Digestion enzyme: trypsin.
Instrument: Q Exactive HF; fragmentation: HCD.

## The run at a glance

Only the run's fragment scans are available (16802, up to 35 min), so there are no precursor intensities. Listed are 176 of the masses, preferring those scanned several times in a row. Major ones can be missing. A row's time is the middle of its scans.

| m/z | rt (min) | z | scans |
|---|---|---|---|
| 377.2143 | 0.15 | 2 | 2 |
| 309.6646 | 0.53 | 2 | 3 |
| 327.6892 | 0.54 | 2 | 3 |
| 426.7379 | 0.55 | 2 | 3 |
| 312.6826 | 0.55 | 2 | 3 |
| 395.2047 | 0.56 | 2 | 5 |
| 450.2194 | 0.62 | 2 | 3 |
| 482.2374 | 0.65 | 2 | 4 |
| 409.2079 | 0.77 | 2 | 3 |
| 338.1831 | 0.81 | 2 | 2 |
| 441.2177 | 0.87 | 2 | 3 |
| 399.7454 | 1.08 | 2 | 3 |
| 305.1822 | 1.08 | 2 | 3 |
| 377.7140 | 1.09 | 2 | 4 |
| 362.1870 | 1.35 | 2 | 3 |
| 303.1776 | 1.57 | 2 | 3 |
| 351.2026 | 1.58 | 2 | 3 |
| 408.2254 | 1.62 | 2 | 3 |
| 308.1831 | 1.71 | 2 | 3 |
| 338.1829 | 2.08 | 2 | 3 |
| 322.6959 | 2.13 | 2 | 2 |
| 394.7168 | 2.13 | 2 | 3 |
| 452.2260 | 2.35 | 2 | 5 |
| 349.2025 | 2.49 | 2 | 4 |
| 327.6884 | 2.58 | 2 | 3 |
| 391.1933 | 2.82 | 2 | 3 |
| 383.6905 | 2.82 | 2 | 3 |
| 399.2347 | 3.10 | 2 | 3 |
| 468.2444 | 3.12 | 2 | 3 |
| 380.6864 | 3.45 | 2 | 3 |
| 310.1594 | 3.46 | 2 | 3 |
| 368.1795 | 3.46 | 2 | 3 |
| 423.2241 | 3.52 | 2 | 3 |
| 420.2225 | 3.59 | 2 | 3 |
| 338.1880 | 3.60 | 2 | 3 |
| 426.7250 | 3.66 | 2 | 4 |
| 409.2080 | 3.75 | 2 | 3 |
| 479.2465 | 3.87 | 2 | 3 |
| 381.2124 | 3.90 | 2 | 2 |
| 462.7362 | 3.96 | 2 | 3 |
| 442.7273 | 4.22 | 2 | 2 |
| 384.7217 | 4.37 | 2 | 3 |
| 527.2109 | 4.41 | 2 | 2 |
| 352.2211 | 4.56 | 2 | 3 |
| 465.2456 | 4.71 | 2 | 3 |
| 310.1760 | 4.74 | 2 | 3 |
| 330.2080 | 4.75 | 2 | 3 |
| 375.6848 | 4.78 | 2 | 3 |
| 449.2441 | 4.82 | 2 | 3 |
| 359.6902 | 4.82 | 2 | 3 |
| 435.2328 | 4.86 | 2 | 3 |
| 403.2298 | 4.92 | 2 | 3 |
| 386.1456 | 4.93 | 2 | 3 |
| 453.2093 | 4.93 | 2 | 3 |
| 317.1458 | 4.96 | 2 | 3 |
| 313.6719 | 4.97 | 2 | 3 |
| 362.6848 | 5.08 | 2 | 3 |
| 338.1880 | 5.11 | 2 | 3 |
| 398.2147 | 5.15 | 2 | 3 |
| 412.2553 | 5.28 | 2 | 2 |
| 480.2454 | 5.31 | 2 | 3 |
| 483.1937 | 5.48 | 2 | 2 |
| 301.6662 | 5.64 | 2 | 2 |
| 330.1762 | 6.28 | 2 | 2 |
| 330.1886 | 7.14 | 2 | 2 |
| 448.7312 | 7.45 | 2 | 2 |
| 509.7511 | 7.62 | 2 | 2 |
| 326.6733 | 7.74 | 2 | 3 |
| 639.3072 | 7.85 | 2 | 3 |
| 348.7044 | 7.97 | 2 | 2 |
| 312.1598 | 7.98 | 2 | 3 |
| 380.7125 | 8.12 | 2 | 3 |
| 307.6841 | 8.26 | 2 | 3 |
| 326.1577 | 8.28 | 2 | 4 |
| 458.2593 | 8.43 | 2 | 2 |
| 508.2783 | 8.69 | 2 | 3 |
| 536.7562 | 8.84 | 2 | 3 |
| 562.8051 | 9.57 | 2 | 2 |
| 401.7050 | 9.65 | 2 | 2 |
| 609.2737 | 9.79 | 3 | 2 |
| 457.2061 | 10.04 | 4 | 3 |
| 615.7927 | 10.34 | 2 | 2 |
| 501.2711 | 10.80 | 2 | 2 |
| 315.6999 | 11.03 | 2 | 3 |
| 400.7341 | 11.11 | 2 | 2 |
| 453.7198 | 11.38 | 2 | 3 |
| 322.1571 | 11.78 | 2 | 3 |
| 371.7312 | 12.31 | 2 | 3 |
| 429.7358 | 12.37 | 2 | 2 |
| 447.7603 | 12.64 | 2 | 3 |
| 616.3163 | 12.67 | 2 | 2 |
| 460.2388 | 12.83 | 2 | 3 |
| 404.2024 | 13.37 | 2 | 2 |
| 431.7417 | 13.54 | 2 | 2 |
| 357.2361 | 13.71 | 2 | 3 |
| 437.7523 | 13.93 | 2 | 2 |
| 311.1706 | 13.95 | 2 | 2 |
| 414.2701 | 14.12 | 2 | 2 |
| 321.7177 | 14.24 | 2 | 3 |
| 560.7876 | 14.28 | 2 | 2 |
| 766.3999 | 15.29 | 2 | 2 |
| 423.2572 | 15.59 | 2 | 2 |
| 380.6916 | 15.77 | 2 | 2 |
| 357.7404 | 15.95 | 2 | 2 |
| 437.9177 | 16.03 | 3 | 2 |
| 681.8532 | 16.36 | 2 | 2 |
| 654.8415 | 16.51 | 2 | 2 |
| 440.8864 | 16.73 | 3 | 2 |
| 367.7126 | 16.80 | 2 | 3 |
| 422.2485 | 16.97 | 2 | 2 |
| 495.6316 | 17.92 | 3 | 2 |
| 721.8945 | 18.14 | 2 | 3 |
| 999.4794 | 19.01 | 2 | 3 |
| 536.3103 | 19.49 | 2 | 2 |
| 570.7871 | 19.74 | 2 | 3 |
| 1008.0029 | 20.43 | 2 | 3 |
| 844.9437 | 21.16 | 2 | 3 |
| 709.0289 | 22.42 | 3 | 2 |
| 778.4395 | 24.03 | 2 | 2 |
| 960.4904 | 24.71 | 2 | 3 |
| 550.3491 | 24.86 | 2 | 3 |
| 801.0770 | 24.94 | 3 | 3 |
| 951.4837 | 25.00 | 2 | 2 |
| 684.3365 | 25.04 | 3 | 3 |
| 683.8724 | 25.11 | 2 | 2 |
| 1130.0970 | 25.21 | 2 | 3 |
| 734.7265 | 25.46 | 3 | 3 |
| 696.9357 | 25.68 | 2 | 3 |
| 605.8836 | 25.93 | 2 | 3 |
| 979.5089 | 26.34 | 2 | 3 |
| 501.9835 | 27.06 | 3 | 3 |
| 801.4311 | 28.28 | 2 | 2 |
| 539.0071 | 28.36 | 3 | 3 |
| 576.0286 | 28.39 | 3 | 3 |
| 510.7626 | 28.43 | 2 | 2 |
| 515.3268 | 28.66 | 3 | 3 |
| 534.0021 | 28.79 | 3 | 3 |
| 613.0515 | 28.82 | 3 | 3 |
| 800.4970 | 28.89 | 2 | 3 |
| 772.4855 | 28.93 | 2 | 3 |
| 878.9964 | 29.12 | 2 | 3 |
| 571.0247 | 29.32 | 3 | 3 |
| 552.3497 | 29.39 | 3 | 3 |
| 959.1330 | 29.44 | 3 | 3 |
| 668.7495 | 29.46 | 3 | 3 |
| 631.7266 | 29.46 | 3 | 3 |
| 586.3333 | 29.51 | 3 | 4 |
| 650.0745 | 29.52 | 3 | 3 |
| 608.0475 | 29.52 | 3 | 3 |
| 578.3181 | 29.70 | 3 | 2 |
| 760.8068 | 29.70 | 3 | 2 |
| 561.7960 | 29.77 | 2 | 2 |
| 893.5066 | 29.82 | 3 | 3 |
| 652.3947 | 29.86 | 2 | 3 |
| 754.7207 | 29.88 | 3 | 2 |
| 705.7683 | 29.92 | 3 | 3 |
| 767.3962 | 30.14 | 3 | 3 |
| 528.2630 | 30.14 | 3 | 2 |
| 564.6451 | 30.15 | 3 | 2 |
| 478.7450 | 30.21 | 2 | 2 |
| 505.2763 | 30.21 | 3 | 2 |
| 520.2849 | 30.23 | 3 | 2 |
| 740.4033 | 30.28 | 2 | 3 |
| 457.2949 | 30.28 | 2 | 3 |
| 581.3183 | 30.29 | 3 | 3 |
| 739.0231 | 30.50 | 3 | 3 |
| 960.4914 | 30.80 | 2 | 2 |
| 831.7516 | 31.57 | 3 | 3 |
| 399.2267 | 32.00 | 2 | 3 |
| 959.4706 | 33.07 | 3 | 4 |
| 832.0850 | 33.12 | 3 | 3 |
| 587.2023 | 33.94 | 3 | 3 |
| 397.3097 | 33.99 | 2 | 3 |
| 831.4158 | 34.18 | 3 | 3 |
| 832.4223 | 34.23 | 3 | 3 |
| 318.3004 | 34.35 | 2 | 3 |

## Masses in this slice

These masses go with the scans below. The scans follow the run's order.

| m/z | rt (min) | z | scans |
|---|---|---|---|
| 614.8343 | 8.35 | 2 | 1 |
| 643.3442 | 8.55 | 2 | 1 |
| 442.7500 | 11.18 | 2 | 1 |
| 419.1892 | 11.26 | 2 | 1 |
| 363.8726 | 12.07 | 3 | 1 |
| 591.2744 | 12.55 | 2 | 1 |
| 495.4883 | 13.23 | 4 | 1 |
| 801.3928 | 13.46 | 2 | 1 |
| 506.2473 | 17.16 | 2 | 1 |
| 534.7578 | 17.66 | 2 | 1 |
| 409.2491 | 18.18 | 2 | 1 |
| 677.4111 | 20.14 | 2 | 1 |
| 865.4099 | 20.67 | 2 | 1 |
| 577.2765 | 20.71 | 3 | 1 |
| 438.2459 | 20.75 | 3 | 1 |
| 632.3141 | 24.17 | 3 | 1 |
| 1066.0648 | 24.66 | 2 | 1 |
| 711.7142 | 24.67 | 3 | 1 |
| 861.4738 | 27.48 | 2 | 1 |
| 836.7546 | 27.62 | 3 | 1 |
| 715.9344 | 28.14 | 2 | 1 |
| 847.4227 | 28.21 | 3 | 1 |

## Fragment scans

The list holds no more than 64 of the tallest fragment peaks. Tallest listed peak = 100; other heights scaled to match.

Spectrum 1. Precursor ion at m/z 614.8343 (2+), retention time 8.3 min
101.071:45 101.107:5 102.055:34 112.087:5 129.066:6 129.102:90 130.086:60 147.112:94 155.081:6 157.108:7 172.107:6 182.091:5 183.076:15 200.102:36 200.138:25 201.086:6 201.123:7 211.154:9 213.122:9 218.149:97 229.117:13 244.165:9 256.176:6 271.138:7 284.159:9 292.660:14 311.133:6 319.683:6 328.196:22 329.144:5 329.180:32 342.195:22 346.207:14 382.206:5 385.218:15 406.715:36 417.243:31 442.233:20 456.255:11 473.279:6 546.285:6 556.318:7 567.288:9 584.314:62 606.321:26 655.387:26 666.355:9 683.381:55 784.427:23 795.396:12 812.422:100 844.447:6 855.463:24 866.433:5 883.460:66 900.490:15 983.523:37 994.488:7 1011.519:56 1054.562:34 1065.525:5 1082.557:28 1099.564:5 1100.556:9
Peptide call: RVEAQVEAQAK
Reliability: 99%
Other candidates: n/a
Annotated peaks: 101.071 is immonium Q; 101.107 is immonium K; 102.055 is immonium E; 112.087 is immonium R-NH3; 129.102 is y(1)-H2O; 130.086 is y(1)-NH3; 147.112 is y(1); 172.107 is internal-AQ-CO; 183.076 is internal-EA-H2O; 200.102 is internal-AQ; 200.138 is y(2)-H2O; 201.086 is internal-EA; 201.123 is y(2)-NH3; 218.149 is y(2); 229.117 is internal-VE; 256.176 is b(2); 271.138 is internal-AQA; 292.660 is b(5)++; 311.133 is internal-EAQ-H2O; 328.196 is y(3)-H2O; 329.144 is internal-EAQ; 329.180 is y(3)-NH3; 342.195 is b(6)++; 346.207 is y(3); 385.218 is b(3); 406.715 is b(7)++; 417.243 is y(4); 442.233 is b(8)++; 456.255 is b(4); 546.285 is y(5); 556.318 is a(5); 567.288 is b(5)-NH3; 584.314 is b(5); 606.321 is precursor-NH3++; 655.387 is a(6); 666.355 is b(6)-NH3; 683.381 is b(6); 784.427 is a(7); 795.396 is b(7)-NH3; 812.422 is b(7); 844.447 is y(8); 855.463 is a(8); 866.433 is b(8)-NH3; 883.460 is b(8); 983.523 is a(9); 994.488 is b(9)-NH3; 1011.519 is b(9); 1054.562 is a(10); 1065.525 is b(10)-NH3; 1082.557 is b(10)

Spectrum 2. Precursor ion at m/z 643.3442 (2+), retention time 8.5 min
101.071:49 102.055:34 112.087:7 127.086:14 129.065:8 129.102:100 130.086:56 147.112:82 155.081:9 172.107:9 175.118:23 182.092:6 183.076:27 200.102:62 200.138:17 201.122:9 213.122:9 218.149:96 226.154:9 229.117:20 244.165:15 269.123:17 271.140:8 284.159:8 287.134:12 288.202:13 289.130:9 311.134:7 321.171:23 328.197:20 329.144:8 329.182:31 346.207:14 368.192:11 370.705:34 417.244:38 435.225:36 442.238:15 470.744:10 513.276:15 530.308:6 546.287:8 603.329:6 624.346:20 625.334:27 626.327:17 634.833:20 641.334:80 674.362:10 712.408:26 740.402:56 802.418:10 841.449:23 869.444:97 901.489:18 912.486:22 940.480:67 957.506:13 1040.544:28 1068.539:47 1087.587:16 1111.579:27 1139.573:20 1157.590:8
Peptide call: (cam)-RVEAQVEAQAK
Reliability: 45%
Other candidates: RVE(cam)AQVEAQAK (confidence 20%); something unlisted (confidence 35%)
Localization is not certain.
Annotated peaks, assuming the first: 101.071 is immonium Q; 102.055 is immonium E; 112.087 is immonium R-NH3; 129.102 is y(1)-H2O; 130.086 is y(1)-NH3; 147.112 is y(1); 172.107 is internal-AQ-CO; 200.102 is internal-AQ; 200.138 is y(2)-H2O; 201.122 is y(2)-NH3; 218.149 is y(2); 229.117 is internal-VE; 271.140 is internal-AQA; 311.134 is internal-EAQ-H2O; 321.171 is b(5)++; 328.197 is y(3)-H2O; 329.144 is internal-EAQ; 329.182 is y(3)-NH3; 346.207 is y(3); 370.705 is b(6)++; 417.244 is y(4); 435.225 is b(7)++; 442.238 is b(3); 470.744 is b(8)++; 513.276 is b(4); 546.287 is y(5); 634.833 is precursor-NH3++; 641.334 is b(5); 712.408 is a(6); 740.402 is b(6); 841.449 is a(7); 869.444 is b(7); 912.486 is a(8); 940.480 is b(8); 1040.544 is a(9); 1068.539 is b(9); 1111.579 is a(10); 1139.573 is b(10)

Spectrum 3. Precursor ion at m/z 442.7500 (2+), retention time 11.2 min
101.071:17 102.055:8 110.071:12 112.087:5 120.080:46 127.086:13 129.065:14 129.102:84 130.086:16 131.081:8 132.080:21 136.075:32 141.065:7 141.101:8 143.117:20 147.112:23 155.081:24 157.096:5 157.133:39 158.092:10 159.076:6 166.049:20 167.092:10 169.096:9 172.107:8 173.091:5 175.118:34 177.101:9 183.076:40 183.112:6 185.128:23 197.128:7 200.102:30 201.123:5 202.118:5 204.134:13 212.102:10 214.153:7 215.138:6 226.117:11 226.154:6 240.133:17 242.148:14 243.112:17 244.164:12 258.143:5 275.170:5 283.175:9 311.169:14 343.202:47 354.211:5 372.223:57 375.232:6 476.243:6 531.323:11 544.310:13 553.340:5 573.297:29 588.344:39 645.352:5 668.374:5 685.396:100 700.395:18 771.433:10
Peptide call: AQPGGVLSR
Reliability: 99%
Other candidates: n/a
Annotated peaks: 101.071 is immonium Q; 112.087 is immonium R-NH3; 158.092 is y(1)-NH3; 172.107 is a(2); 175.118 is y(1); 183.076 is b(2)-NH3; 200.102 is b(2); 212.102 is internal-PGG; 311.169 is internal-PGGV; 343.202 is y(7)++; 375.232 is y(3); 531.323 is y(5); 588.344 is y(6); 668.374 is y(7)-NH3; 685.396 is y(7)

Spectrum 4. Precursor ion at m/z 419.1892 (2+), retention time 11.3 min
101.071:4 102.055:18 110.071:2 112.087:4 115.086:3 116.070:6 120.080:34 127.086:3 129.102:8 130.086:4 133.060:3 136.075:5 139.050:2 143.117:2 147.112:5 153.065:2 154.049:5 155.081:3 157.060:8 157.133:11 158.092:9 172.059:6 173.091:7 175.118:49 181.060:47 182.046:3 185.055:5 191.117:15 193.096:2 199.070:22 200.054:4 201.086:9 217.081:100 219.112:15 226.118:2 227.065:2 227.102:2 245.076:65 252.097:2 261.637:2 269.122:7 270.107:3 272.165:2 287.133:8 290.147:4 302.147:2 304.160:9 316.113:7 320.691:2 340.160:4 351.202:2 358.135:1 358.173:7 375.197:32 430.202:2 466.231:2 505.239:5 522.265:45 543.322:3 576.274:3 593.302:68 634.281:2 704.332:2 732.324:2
Peptide call: DEAFAER
Reliability: 99%
Other candidates: n/a
Annotated peaks: 102.055 is immonium E; 112.087 is immonium R-NH3; 120.080 is immonium F; 158.092 is y(1)-NH3; 173.091 is internal-EA-CO; 175.118 is y(1); 191.117 is internal-AF-CO; 201.086 is internal-EA; 217.081 is a(2); 219.112 is internal-AF; 227.065 is b(2)-H2O; 245.076 is b(2); 261.637 is y(4)++; 287.133 is y(2)-NH3; 290.147 is internal-AFA; 304.160 is y(2); 316.113 is b(3); 358.173 is y(3)-NH3; 375.197 is y(3); 505.239 is y(4)-NH3; 522.265 is y(4); 576.274 is y(5)-NH3; 593.302 is y(5); 704.332 is y(6)-H2O

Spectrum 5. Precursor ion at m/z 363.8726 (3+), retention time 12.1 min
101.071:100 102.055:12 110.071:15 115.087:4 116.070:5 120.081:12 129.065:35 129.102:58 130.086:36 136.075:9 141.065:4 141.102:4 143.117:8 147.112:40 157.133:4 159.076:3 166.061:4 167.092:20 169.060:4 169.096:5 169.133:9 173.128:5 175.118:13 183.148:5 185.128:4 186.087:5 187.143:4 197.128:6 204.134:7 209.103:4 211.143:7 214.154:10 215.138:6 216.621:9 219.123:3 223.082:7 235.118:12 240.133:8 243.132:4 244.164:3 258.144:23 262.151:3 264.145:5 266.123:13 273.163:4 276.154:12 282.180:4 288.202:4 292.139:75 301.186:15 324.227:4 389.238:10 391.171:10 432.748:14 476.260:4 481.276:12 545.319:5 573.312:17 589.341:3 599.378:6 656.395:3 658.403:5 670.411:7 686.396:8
Peptide call: GAPH(cam)APLIEK
Reliability: 75%
Other candidates: something unlisted (confidence 25%)
Annotated peaks: 101.071 is a(2); 102.055 is immonium E; 110.071 is immonium H; 129.065 is b(2); 129.102 is y(1)-H2O; 130.086 is y(1)-NH3; 147.112 is y(1); 258.144 is y(2)-H2O; 276.154 is y(2); 282.180 is internal-APL; 324.227 is internal-PLI; 389.238 is y(3); 432.748 is y(7)++; 476.260 is internal-H(cam)APL; 481.276 is y(8)++; 573.312 is internal-PH(cam)APL; 599.378 is y(5); 670.411 is y(6); 686.396 is internal-PH(cam)APLI

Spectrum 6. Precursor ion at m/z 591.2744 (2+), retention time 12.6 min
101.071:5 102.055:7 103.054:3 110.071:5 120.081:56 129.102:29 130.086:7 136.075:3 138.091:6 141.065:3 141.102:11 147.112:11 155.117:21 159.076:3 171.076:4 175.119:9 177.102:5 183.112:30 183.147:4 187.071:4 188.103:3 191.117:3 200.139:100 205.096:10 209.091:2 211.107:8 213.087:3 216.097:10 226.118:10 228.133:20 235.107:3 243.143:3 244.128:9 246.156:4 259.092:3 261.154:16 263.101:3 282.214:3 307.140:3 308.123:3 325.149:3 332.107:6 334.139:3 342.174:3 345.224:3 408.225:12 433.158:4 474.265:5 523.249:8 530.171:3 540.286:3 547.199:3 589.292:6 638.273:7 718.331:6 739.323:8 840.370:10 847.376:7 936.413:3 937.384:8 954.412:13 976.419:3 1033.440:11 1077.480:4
Peptide call: NLNTTDDFNK
Reliability: 99%
Other candidates: n/a
Annotated peaks: 120.081 is immonium F; 129.102 is y(1)-H2O; 130.086 is y(1)-NH3; 147.112 is y(1); 188.103 is internal-NT-CO; 200.139 is a(2); 211.107 is b(2)-NH3; 216.097 is internal-NT; 228.133 is b(2); 235.107 is internal-DF-CO; 243.143 is y(2)-H2O; 244.128 is y(2)-NH3; 261.154 is y(2); 263.101 is internal-DF; 325.149 is b(3)-NH3; 332.107 is internal-TDD; 342.174 is b(3); 408.225 is y(3); 433.158 is internal-TTDD; 523.249 is y(4); 638.273 is y(5); 739.323 is y(6); 840.370 is y(7); 937.384 is y(8)-NH3; 954.412 is y(8)

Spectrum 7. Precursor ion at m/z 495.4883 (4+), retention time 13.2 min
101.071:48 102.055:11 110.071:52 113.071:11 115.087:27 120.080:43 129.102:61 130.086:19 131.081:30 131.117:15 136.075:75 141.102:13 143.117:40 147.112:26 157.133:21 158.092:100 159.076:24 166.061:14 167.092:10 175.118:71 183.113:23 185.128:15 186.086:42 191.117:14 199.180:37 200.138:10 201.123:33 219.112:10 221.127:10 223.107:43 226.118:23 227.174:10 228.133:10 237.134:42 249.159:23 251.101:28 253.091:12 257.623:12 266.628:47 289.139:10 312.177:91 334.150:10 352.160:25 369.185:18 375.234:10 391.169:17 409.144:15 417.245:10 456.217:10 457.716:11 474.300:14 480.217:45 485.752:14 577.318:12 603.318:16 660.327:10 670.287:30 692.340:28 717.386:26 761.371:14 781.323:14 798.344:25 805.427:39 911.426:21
Peptide call: VHDQPQSYILQNEDHR
Reliability: 99%
Other candidates: n/a
Annotated peaks: 101.071 is immonium Q; 102.055 is immonium E; 110.071 is immonium H; 136.075 is immonium Y; 158.092 is y(1)-NH3; 175.118 is y(1); 186.086 is y(4)+++; 199.180 is internal-IL-CO; 223.107 is internal-SY-CO; 226.118 is internal-QP; 227.174 is internal-IL; 237.134 is b(2); 251.101 is internal-SY; 253.091 is internal-HD; 289.139 is b(5)++; 312.177 is y(2); 334.150 is b(3)-H2O; 352.160 is b(3); 456.217 is y(7)++; 480.217 is b(4); 670.287 is y(5); 781.323 is y(6)-NH3; 798.344 is y(6); 911.426 is y(7)

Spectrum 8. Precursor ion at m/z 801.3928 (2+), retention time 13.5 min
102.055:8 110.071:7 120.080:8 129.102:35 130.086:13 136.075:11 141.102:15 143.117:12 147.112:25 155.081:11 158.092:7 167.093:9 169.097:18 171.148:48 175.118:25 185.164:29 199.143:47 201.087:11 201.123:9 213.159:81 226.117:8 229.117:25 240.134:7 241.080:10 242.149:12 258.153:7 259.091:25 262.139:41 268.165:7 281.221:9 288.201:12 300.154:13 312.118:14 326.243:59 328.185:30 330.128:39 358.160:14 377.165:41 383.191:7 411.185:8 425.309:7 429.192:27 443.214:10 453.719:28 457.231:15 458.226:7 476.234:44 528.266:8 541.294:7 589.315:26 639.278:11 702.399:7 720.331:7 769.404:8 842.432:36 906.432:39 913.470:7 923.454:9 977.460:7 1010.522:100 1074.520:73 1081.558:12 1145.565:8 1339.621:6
Peptide call: VVEEAPAPGITSEM(ox)R
Reliability: 99%
Other candidates: n/a
Annotated peaks: 102.055 is immonium E; 158.092 is y(1)-NH3; 171.148 is a(2); 175.118 is y(1); 199.143 is b(2); 226.117 is internal-APG; 240.134 is internal-APA; 258.153 is y(2)-CH4SO; 268.165 is internal-PGI; 312.118 is internal-EEA-H2O; 328.185 is b(3); 330.128 is internal-EEA; 358.160 is internal-VEE; 453.719 is y(8)++; 457.231 is b(4); 528.266 is b(5); 639.278 is y(5); 842.432 is y(8)-CH4SO; 906.432 is y(8); 913.470 is y(9)-CH4SO; 977.460 is y(9); 1010.522 is y(10)-CH4SO; 1074.520 is y(10); 1081.558 is y(11)-CH4SO; 1145.565 is y(11)

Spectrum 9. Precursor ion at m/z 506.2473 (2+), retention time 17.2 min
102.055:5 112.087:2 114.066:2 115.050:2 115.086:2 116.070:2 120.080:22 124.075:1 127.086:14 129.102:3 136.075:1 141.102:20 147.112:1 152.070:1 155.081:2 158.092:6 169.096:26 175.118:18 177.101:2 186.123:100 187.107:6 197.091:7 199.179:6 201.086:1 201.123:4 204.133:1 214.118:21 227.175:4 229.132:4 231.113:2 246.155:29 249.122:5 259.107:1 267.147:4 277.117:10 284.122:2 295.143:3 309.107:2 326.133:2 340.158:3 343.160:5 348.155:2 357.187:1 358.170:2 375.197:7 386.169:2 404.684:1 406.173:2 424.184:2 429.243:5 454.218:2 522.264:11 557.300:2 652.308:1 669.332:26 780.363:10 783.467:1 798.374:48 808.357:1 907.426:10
Peptide call: NVEFFEAR
Reliability: 99%
Other candidates: n/a
Annotated peaks: 102.055 is immonium E; 112.087 is immonium R-NH3; 120.080 is immonium F; 158.092 is y(1)-NH3; 175.118 is y(1); 186.123 is a(2); 197.091 is b(2)-NH3; 201.086 is internal-EA; 214.118 is b(2); 229.132 is y(2)-NH3; 246.155 is y(2); 249.122 is internal-EF-CO; 259.107 is internal-EF-H2O; 267.147 is internal-FF-CO; 277.117 is internal-EF; 295.143 is internal-FF; 326.133 is b(3)-NH3; 343.160 is b(3); 348.155 is internal-FEA; 357.187 is y(3)-H2O; 358.170 is y(3)-NH3; 375.197 is y(3); 406.173 is internal-EFF-H2O; 424.184 is internal-EFF; 522.264 is y(4); 652.308 is y(5)-NH3; 669.332 is y(5); 780.363 is y(6)-H2O; 798.374 is y(6)

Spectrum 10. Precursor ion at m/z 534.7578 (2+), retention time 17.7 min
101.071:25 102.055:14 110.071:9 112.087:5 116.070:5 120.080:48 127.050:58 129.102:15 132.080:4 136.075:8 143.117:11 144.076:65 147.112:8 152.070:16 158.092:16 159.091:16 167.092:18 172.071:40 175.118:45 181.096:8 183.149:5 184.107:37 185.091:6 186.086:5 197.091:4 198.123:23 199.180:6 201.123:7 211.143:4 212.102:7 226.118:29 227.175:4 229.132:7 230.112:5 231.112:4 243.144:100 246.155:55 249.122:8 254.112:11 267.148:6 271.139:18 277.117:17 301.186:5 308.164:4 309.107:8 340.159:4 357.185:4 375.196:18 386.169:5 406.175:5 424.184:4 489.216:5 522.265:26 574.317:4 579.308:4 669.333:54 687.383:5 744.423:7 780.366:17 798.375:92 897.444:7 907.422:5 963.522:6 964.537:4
Relative to scan 9, this peptide measures about 57.02 Da heavier. Recurring here: that scan's y(1), y(2), y(3), y(4), y(5) and y(6). Moved by the same mass: that scan's b(2) to 271.139.
Peptide call: (cam)-NVEFFEAR
Reliability: 90%
Other candidates: n/a
Annotated peaks: 102.055 is immonium E; 112.087 is immonium R-NH3; 120.080 is immonium F; 144.076 is a(1); 158.092 is y(1)-NH3; 172.071 is b(1); 175.118 is y(1); 243.144 is a(2); 246.155 is y(2); 249.122 is internal-EF-CO; 254.112 is b(2)-NH3; 271.139 is b(2); 277.117 is internal-EF; 357.185 is y(3)-H2O; 375.196 is y(3); 406.175 is internal-EFF-H2O; 424.184 is internal-EFF; 522.265 is y(4); 669.333 is y(5); 780.366 is y(6)-H2O; 798.375 is y(6); 897.444 is y(7)

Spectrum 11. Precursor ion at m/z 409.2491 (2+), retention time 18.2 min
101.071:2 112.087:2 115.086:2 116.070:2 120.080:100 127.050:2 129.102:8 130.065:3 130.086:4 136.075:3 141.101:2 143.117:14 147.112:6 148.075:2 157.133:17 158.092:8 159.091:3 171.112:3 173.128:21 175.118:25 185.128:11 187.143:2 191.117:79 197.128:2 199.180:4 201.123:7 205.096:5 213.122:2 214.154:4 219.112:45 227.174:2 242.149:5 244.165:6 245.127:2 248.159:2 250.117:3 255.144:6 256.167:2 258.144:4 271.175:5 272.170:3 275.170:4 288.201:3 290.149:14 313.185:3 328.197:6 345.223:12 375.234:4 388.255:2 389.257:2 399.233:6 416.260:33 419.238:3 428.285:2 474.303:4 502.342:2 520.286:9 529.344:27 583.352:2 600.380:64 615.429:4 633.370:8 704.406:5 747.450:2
Peptide call: LAITFPR
Reliability: 98%
Other candidates: n/a
Annotated peaks: 112.087 is immonium R-NH3; 120.080 is immonium F; 157.133 is a(2); 158.092 is y(1)-NH3; 175.118 is y(1); 185.128 is b(2); 255.144 is y(2)-NH3; 272.170 is y(2); 419.238 is y(3); 520.286 is y(4); 633.370 is y(5); 704.406 is y(6)

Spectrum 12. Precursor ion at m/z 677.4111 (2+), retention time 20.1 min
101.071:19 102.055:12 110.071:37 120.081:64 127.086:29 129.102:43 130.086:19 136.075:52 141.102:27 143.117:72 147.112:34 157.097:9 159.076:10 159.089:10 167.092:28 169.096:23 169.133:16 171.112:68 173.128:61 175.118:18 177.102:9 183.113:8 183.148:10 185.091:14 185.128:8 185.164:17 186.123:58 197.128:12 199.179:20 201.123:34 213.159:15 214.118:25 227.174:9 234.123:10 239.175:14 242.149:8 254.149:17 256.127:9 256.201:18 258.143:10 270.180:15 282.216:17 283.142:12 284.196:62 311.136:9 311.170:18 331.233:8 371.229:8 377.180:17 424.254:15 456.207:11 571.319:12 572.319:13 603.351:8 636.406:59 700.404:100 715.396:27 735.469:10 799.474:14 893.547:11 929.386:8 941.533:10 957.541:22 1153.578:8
Peptide call: AVLISAVPPLM(ox)VK
Reliability: 99%
Other candidates: n/a
Annotated peaks: 129.102 is y(1)-H2O; 130.086 is y(1)-NH3; 143.117 is a(2); 147.112 is y(1); 171.112 is b(2); 256.201 is a(3); 258.143 is internal-SAV; 284.196 is b(3); 371.229 is internal-ISAV; 603.351 is y(5); 636.406 is b(7)-H2O; 700.404 is y(6); 735.469 is y(7)-CH4SO; 799.474 is y(7); 893.547 is y(9)-CH4SO; 957.541 is y(9)

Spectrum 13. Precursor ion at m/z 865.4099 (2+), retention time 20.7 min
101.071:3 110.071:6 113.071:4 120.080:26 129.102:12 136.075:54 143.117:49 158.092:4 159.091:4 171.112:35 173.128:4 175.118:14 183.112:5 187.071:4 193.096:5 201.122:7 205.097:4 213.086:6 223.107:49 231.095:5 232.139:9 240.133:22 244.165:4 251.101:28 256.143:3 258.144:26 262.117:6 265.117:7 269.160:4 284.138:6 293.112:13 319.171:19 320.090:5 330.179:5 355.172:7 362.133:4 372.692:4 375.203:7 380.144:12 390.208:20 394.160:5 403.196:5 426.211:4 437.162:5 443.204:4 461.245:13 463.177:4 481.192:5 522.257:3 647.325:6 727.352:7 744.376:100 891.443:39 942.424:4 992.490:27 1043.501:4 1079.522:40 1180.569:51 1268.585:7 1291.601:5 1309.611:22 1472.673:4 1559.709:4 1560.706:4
Peptide call: GISYETSTFPWAASGR
Reliability: 99%
Other candidates: n/a
Annotated peaks: 120.080 is immonium F; 136.075 is immonium Y; 143.117 is a(2); 158.092 is y(1)-NH3; 159.091 is immonium W; 171.112 is b(2); 173.128 is internal-IS-CO; 175.118 is y(1); 183.112 is internal-IS-H2O; 201.122 is internal-IS; 213.086 is internal-ET-H2O; 223.107 is internal-SY-CO; 231.095 is internal-ET; 232.139 is y(2); 240.133 is b(3)-H2O; 251.101 is internal-SY; 256.143 is internal-PW-CO; 258.144 is b(3); 265.117 is internal-YE-CO; 284.138 is internal-PW; 293.112 is internal-YE; 319.171 is y(3); 355.172 is internal-PWA; 362.133 is internal-SYE-H2O; 380.144 is internal-SYE; 390.208 is y(4); 394.160 is internal-YET; 403.196 is b(4)-H2O; 426.211 is internal-PWAA; 461.245 is y(5); 481.192 is internal-SYET; 647.325 is y(6); 727.352 is y(7)-NH3; 744.376 is y(7); 891.443 is y(8); 992.490 is y(9); 1079.522 is y(10); 1180.569 is y(11); 1291.601 is y(12)-H2O; 1309.611 is y(12); 1472.673 is y(13); 1559.709 is y(14); 1560.706 is y(14) M+1

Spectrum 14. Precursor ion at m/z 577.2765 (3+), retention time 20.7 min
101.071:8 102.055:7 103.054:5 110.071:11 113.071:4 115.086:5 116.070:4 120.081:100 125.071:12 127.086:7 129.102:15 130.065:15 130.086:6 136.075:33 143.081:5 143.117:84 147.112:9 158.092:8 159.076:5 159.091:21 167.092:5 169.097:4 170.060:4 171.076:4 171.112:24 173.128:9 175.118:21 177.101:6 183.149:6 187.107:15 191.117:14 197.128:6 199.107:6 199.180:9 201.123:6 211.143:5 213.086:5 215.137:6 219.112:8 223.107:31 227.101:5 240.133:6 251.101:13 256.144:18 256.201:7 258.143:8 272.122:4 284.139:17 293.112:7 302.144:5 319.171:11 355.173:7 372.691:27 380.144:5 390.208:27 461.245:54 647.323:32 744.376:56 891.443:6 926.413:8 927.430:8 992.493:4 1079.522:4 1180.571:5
Same neutral mass as scan 13, in a different charge state and at about the same time. The peaks in common include that scan's y(4), y(5), y(6), y(7), y(8), y(9), y(10) and y(11).
Peptide call: GISYETSTFPWAASGR
Reliability: 99%
Other candidates: n/a
Annotated peaks: 102.055 is immonium E; 115.086 is internal-AA-CO; 120.081 is immonium F; 136.075 is immonium Y; 143.081 is internal-AA; 143.117 is a(2); 158.092 is y(1)-NH3; 159.076 is internal-AS; 159.091 is immonium W; 171.112 is b(2); 173.128 is internal-IS-CO; 175.118 is y(1); 201.123 is internal-IS; 223.107 is internal-SY-CO; 240.133 is b(3)-H2O; 251.101 is internal-SY; 256.144 is internal-PW-CO; 258.143 is b(3); 284.139 is internal-PW; 293.112 is internal-YE; 302.144 is y(3)-NH3; 319.171 is y(3); 355.173 is internal-PWA; 372.691 is y(7)++; 380.144 is internal-SYE; 390.208 is y(4); 461.245 is y(5); 647.323 is y(6); 744.376 is y(7); 891.443 is y(8); 992.493 is y(9); 1079.522 is y(10); 1180.571 is y(11)

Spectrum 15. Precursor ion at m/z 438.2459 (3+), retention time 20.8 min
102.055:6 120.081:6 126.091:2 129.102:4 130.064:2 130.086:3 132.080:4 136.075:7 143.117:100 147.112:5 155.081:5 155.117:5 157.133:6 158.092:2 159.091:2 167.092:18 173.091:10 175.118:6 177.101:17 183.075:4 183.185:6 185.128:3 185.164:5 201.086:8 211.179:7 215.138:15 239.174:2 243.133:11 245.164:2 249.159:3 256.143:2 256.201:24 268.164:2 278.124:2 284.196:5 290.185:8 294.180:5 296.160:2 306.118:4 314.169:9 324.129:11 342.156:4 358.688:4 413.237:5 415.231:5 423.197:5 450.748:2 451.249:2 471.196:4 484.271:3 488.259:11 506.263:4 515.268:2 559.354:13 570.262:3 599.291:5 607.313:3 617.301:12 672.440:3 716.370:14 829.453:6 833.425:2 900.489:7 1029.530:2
Peptide call: VLAEALRGQAER
Reliability: 90%
Other candidates: n/a
Annotated peaks: 102.055 is immonium E; 158.092 is y(1)-NH3; 175.118 is y(1); 185.164 is a(2); 256.201 is a(3); 284.196 is b(3); 314.169 is internal-LAE; 358.688 is y(6)++; 413.237 is b(4); 415.231 is y(7)++; 450.748 is y(8)++; 484.271 is b(5); 506.263 is y(9)-H2O++; 515.268 is y(9)++; 716.370 is y(6); 829.453 is y(7); 900.489 is y(8); 1029.530 is y(9)

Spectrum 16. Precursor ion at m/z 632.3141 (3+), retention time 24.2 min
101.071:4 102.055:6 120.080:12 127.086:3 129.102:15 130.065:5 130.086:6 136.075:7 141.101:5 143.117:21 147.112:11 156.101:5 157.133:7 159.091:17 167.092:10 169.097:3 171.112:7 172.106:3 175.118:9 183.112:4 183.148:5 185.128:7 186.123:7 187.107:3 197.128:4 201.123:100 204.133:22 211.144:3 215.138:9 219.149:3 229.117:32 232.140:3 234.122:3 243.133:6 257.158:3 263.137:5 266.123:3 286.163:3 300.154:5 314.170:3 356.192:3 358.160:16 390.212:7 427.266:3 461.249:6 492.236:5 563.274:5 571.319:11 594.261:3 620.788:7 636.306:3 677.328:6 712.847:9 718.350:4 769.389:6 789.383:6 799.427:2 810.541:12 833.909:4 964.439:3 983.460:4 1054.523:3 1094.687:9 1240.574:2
Peptide call: DIELALDAAH(cam)AAADAWGK
Reliability: 90%
Other candidates: n/a
Annotated peaks: 102.055 is immonium E; 129.102 is y(1)-H2O; 130.086 is y(1)-NH3; 147.112 is y(1); 157.133 is internal-LA-CO; 159.091 is immonium W; 185.128 is internal-LA; 186.123 is y(2)-H2O; 187.107 is y(2)-NH3; 201.123 is a(2); 204.133 is y(2); 215.138 is internal-IE-CO; 229.117 is b(2); 243.133 is internal-IE; 266.123 is internal-AH(cam); 300.154 is internal-ALD; 314.170 is internal-ELA; 358.160 is b(3); 390.212 is y(3); 461.249 is y(4); 492.236 is y(9)++; 563.274 is y(11)++; 620.788 is y(12)++; 677.328 is y(13)++; 712.847 is y(14)++; 718.350 is y(7); 769.389 is y(15)++; 789.383 is y(8); 833.909 is y(16)++; 983.460 is y(9); 1240.574 is y(12)

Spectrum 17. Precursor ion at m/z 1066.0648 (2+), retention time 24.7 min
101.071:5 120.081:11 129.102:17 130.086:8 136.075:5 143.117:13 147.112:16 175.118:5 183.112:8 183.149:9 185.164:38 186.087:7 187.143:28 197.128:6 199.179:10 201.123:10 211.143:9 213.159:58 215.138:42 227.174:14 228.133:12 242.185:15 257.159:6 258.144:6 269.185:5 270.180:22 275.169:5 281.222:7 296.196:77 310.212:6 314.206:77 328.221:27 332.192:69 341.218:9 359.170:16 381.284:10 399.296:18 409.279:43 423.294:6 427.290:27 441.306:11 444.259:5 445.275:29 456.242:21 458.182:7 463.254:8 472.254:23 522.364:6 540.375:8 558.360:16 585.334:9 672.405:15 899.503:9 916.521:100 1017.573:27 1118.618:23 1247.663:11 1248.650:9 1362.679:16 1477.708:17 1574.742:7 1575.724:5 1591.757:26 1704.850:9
Peptide call: LVTLLNDDETTPFNLIGQK
Reliability: 99%
Other candidates: n/a
Annotated peaks: 101.071 is immonium Q; 120.081 is immonium F; 129.102 is y(1)-H2O; 130.086 is y(1)-NH3; 147.112 is y(1); 183.112 is internal-VT-H2O; 185.164 is a(2); 186.087 is internal-GQ; 187.143 is internal-TL-CO; 197.128 is internal-TL-H2O; 199.179 is internal-LL-CO; 201.123 is internal-VT; 213.159 is b(2); 215.138 is internal-TL; 227.174 is internal-LL; 228.133 is internal-LN; 257.159 is y(2)-H2O; 258.144 is y(2)-NH3; 275.169 is y(2); 296.196 is b(3)-H2O; 310.212 is internal-TLL-H2O; 314.206 is b(3); 328.221 is internal-TLL; 332.192 is y(3); 341.218 is internal-LLN; 359.170 is internal-PFN; 399.296 is a(4); 409.279 is b(4)-H2O; 427.290 is b(4); 445.275 is y(4); 456.242 is internal-LLND; 472.254 is internal-PFNL; 522.364 is b(5)-H2O; 540.375 is b(5); 558.360 is y(5); 585.334 is internal-PFNLI; 672.405 is y(6); 899.503 is y(8)-NH3; 916.521 is y(8); 1017.573 is y(9); 1118.618 is y(10); 1247.663 is y(11); 1362.679 is y(12); 1477.708 is y(13); 1574.742 is y(14)-NH3; 1591.757 is y(14); 1704.850 is y(15)

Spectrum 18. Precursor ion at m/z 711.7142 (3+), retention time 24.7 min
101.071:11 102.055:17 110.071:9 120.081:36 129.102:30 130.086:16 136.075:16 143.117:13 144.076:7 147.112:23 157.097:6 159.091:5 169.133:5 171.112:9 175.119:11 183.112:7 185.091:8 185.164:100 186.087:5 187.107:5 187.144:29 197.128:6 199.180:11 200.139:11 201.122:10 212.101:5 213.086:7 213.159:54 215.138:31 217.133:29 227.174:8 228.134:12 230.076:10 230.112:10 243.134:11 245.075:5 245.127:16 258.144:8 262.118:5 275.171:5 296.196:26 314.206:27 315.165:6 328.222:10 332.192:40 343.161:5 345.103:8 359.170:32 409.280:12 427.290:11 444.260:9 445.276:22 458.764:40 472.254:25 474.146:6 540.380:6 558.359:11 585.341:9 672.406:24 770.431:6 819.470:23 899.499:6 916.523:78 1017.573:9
Peptide call: LVTLLNDDETTPFNLIGQK picked at isotope +2
Reliability: 95%
Other candidates: n/a
Annotated peaks: 101.071 is immonium Q; 102.055 is immonium E; 120.081 is immonium F; 129.102 is y(1)-H2O; 130.086 is y(1)-NH3; 143.117 is internal-IG-CO; 147.112 is y(1); 171.112 is internal-IG; 183.112 is internal-VT-H2O; 185.164 is a(2); 186.087 is internal-GQ; 187.144 is internal-TL-CO; 197.128 is internal-TL-H2O; 199.180 is internal-LL-CO; 200.139 is internal-LN-CO; 201.122 is internal-VT; 213.159 is b(2); 215.138 is internal-TL; 217.133 is internal-PF-CO; 227.174 is internal-LL; 228.134 is internal-LN; 230.076 is internal-ND; 245.075 is internal-DE; 245.127 is internal-PF; 258.144 is y(2)-NH3; 262.118 is internal-FN; 275.171 is y(2); 296.196 is b(3)-H2O; 314.206 is b(3); 315.165 is y(3)-NH3; 328.222 is internal-TLL; 332.192 is y(3); 343.161 is internal-LND; 345.103 is internal-NDD; 359.170 is internal-PFN; 409.280 is b(4)-H2O; 427.290 is b(4); 445.276 is y(4); 458.764 is y(8)++; 472.254 is internal-PFNL; 474.146 is internal-NDDE; 558.359 is y(5); 585.341 is internal-PFNLI; 672.406 is y(6); 819.470 is y(7); 899.499 is y(8)-NH3; 916.523 is y(8); 1017.573 is y(9)

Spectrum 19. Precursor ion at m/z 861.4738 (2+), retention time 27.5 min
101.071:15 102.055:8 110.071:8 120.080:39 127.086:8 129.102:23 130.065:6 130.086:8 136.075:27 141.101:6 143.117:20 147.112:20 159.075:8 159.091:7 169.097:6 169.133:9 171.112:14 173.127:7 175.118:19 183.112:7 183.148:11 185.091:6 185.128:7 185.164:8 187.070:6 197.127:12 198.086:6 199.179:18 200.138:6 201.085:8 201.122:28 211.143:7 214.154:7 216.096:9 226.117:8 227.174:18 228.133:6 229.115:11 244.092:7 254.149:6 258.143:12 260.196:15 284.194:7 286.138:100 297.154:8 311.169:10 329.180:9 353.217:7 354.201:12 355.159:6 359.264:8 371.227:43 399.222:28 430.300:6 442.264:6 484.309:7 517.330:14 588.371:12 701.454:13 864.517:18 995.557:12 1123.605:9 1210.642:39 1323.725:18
Peptide call: LGDILSQMYLASAVLK
Reliability: 99%
Other candidates: n/a
Annotated peaks: 101.071 is immonium Q; 129.102 is y(1)-H2O; 130.086 is y(1)-NH3; 136.075 is immonium Y; 143.117 is a(2); 147.112 is y(1); 159.075 is internal-AS; 171.112 is b(2); 173.127 is internal-LS-CO; 183.112 is internal-LS-H2O; 185.128 is internal-LA; 198.086 is internal-SQ-H2O; 199.179 is internal-IL-CO; 201.122 is internal-LS; 216.096 is internal-SQ; 227.174 is internal-IL; 229.115 is internal-DI; 258.143 is a(3); 260.196 is y(2); 284.194 is internal-AVL; 286.138 is b(3); 311.169 is internal-LSQ-H2O; 329.180 is internal-LSQ; 359.264 is y(3); 371.227 is a(4); 399.222 is b(4); 430.300 is y(4); 442.264 is internal-ILSQ; 517.330 is y(5); 588.371 is y(6); 701.454 is y(7); 864.517 is y(8); 995.557 is y(9); 1123.605 is y(10); 1210.642 is y(11); 1323.725 is y(12)

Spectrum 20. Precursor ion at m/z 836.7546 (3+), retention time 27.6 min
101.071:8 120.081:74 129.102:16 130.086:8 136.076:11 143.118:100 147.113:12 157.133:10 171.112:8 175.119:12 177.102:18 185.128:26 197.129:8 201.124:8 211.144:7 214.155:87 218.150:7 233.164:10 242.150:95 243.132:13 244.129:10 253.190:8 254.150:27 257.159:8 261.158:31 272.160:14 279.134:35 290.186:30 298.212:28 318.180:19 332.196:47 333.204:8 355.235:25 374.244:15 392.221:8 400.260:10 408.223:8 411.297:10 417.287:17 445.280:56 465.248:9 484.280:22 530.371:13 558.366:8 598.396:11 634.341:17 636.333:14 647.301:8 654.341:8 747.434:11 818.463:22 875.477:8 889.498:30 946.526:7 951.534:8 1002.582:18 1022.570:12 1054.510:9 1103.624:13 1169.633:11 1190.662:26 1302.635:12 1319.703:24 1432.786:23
Peptide call: LAALRDPVDAFFEAVM(ox)VNAEDAK
Reliability: 90%
Other candidates: n/a
Annotated peaks: 120.081 is immonium F; 129.102 is y(1)-H2O; 130.086 is y(1)-NH3; 147.113 is y(1); 157.133 is a(2); 185.128 is b(2); 201.124 is y(2)-NH3; 218.150 is y(2); 647.301 is y(6); 951.534 is b(9); 1022.570 is b(10); 1169.633 is b(11)

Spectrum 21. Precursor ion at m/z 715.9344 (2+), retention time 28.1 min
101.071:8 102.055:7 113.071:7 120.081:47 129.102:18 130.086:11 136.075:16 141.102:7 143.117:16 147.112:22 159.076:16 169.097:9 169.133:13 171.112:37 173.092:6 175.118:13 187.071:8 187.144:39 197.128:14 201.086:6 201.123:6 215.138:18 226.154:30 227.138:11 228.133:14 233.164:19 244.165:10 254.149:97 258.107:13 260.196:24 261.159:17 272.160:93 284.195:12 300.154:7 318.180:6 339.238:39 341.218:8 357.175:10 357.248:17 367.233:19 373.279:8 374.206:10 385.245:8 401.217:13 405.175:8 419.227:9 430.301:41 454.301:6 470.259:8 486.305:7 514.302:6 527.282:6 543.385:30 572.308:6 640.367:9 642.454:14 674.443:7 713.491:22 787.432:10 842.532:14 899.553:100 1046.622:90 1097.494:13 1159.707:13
Peptide call: LGTLFGEAVLGLLK
Reliability: 99%
Other candidates: n/a
Annotated peaks: 102.055 is immonium E; 120.081 is immonium F; 129.102 is y(1)-H2O; 130.086 is y(1)-NH3; 143.117 is a(2); 147.112 is y(1); 159.076 is internal-GT; 171.112 is b(2); 173.092 is internal-EA-CO; 187.071 is internal-GE; 187.144 is internal-TL-CO; 197.128 is internal-TL-H2O; 201.086 is internal-EA; 215.138 is internal-TL; 233.164 is internal-LF-CO; 244.165 is a(3); 254.149 is b(3)-H2O; 258.107 is internal-GEA; 260.196 is y(2); 261.159 is internal-LF; 272.160 is b(3); 284.195 is internal-AVL; 300.154 is internal-EAV; 318.180 is internal-LFG; 341.218 is internal-AVLG; 357.175 is internal-GEAV; 357.248 is y(7)++; 367.233 is b(4)-H2O; 373.279 is y(3); 385.245 is b(4); 405.175 is internal-FGEA; 419.227 is internal-GTLF; 430.301 is y(4); 514.302 is b(5)-H2O; 543.385 is y(5); 642.454 is y(6); 713.491 is y(7); 842.532 is y(8); 899.553 is y(9); 1046.622 is y(10); 1159.707 is y(11)

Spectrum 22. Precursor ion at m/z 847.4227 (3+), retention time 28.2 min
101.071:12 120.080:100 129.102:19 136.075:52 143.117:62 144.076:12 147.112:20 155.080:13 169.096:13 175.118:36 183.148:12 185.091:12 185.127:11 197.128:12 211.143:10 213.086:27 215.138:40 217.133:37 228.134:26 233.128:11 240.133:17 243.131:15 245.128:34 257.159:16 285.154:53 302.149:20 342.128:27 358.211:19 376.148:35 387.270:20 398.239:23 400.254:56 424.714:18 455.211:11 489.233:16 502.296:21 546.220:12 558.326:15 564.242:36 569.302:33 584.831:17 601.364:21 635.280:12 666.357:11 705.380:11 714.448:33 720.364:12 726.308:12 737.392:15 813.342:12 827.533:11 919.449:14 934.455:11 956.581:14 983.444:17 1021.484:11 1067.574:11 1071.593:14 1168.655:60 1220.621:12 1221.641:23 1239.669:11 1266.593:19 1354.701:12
Peptide call: ELPYDILVM(ox)ALGSTSNDFGTPGVK
Reliability: 90%
Other candidates: n/a
Annotated peaks: 120.080 is immonium F; 129.102 is y(1)-H2O; 136.075 is immonium Y; 147.112 is y(1); 215.138 is a(2); 243.131 is b(2); 376.148 is internal-PYD; 400.254 is y(4); 489.233 is internal-LPYD; 558.326 is y(6); 705.380 is y(7); 934.455 is y(9); 1021.484 is y(10); 1266.593 is y(13)

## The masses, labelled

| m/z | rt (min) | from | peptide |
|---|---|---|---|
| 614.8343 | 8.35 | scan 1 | RVEAQVEAQAK |
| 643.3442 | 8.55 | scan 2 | (cam)-RVEAQVEAQAK (only a guess) |
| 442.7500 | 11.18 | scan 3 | AQPGGVLSR |
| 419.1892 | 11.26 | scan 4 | DEAFAER |
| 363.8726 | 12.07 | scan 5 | GAPH(cam)APLIEK (uncertain) |
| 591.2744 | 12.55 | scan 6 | NLNTTDDFNK |
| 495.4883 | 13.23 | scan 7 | VHDQPQSYILQNEDHR |
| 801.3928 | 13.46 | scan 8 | VVEEAPAPGITSEM(ox)R |
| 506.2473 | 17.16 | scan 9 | NVEFFEAR |
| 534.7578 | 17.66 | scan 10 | (cam)-NVEFFEAR |
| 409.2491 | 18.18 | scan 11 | LAITFPR |
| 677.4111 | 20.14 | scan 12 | AVLISAVPPLM(ox)VK |
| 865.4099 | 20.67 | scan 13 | GISYETSTFPWAASGR |
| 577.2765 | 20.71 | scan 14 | GISYETSTFPWAASGR |
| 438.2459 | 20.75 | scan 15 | VLAEALRGQAER |
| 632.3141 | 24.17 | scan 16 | DIELALDAAH(cam)AAADAWGK |
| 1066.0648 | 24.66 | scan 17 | LVTLLNDDETTPFNLIGQK |
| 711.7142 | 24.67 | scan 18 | LVTLLNDDETTPFNLIGQK picked at isotope +2 |
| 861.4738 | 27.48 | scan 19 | LGDILSQMYLASAVLK |
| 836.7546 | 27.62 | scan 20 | LAALRDPVDAFFEAVM(ox)VNAEDAK |
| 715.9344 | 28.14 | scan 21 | LGTLFGEAVLGLLK |
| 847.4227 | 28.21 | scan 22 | ELPYDILVM(ox)ALGSTSNDFGTPGVK |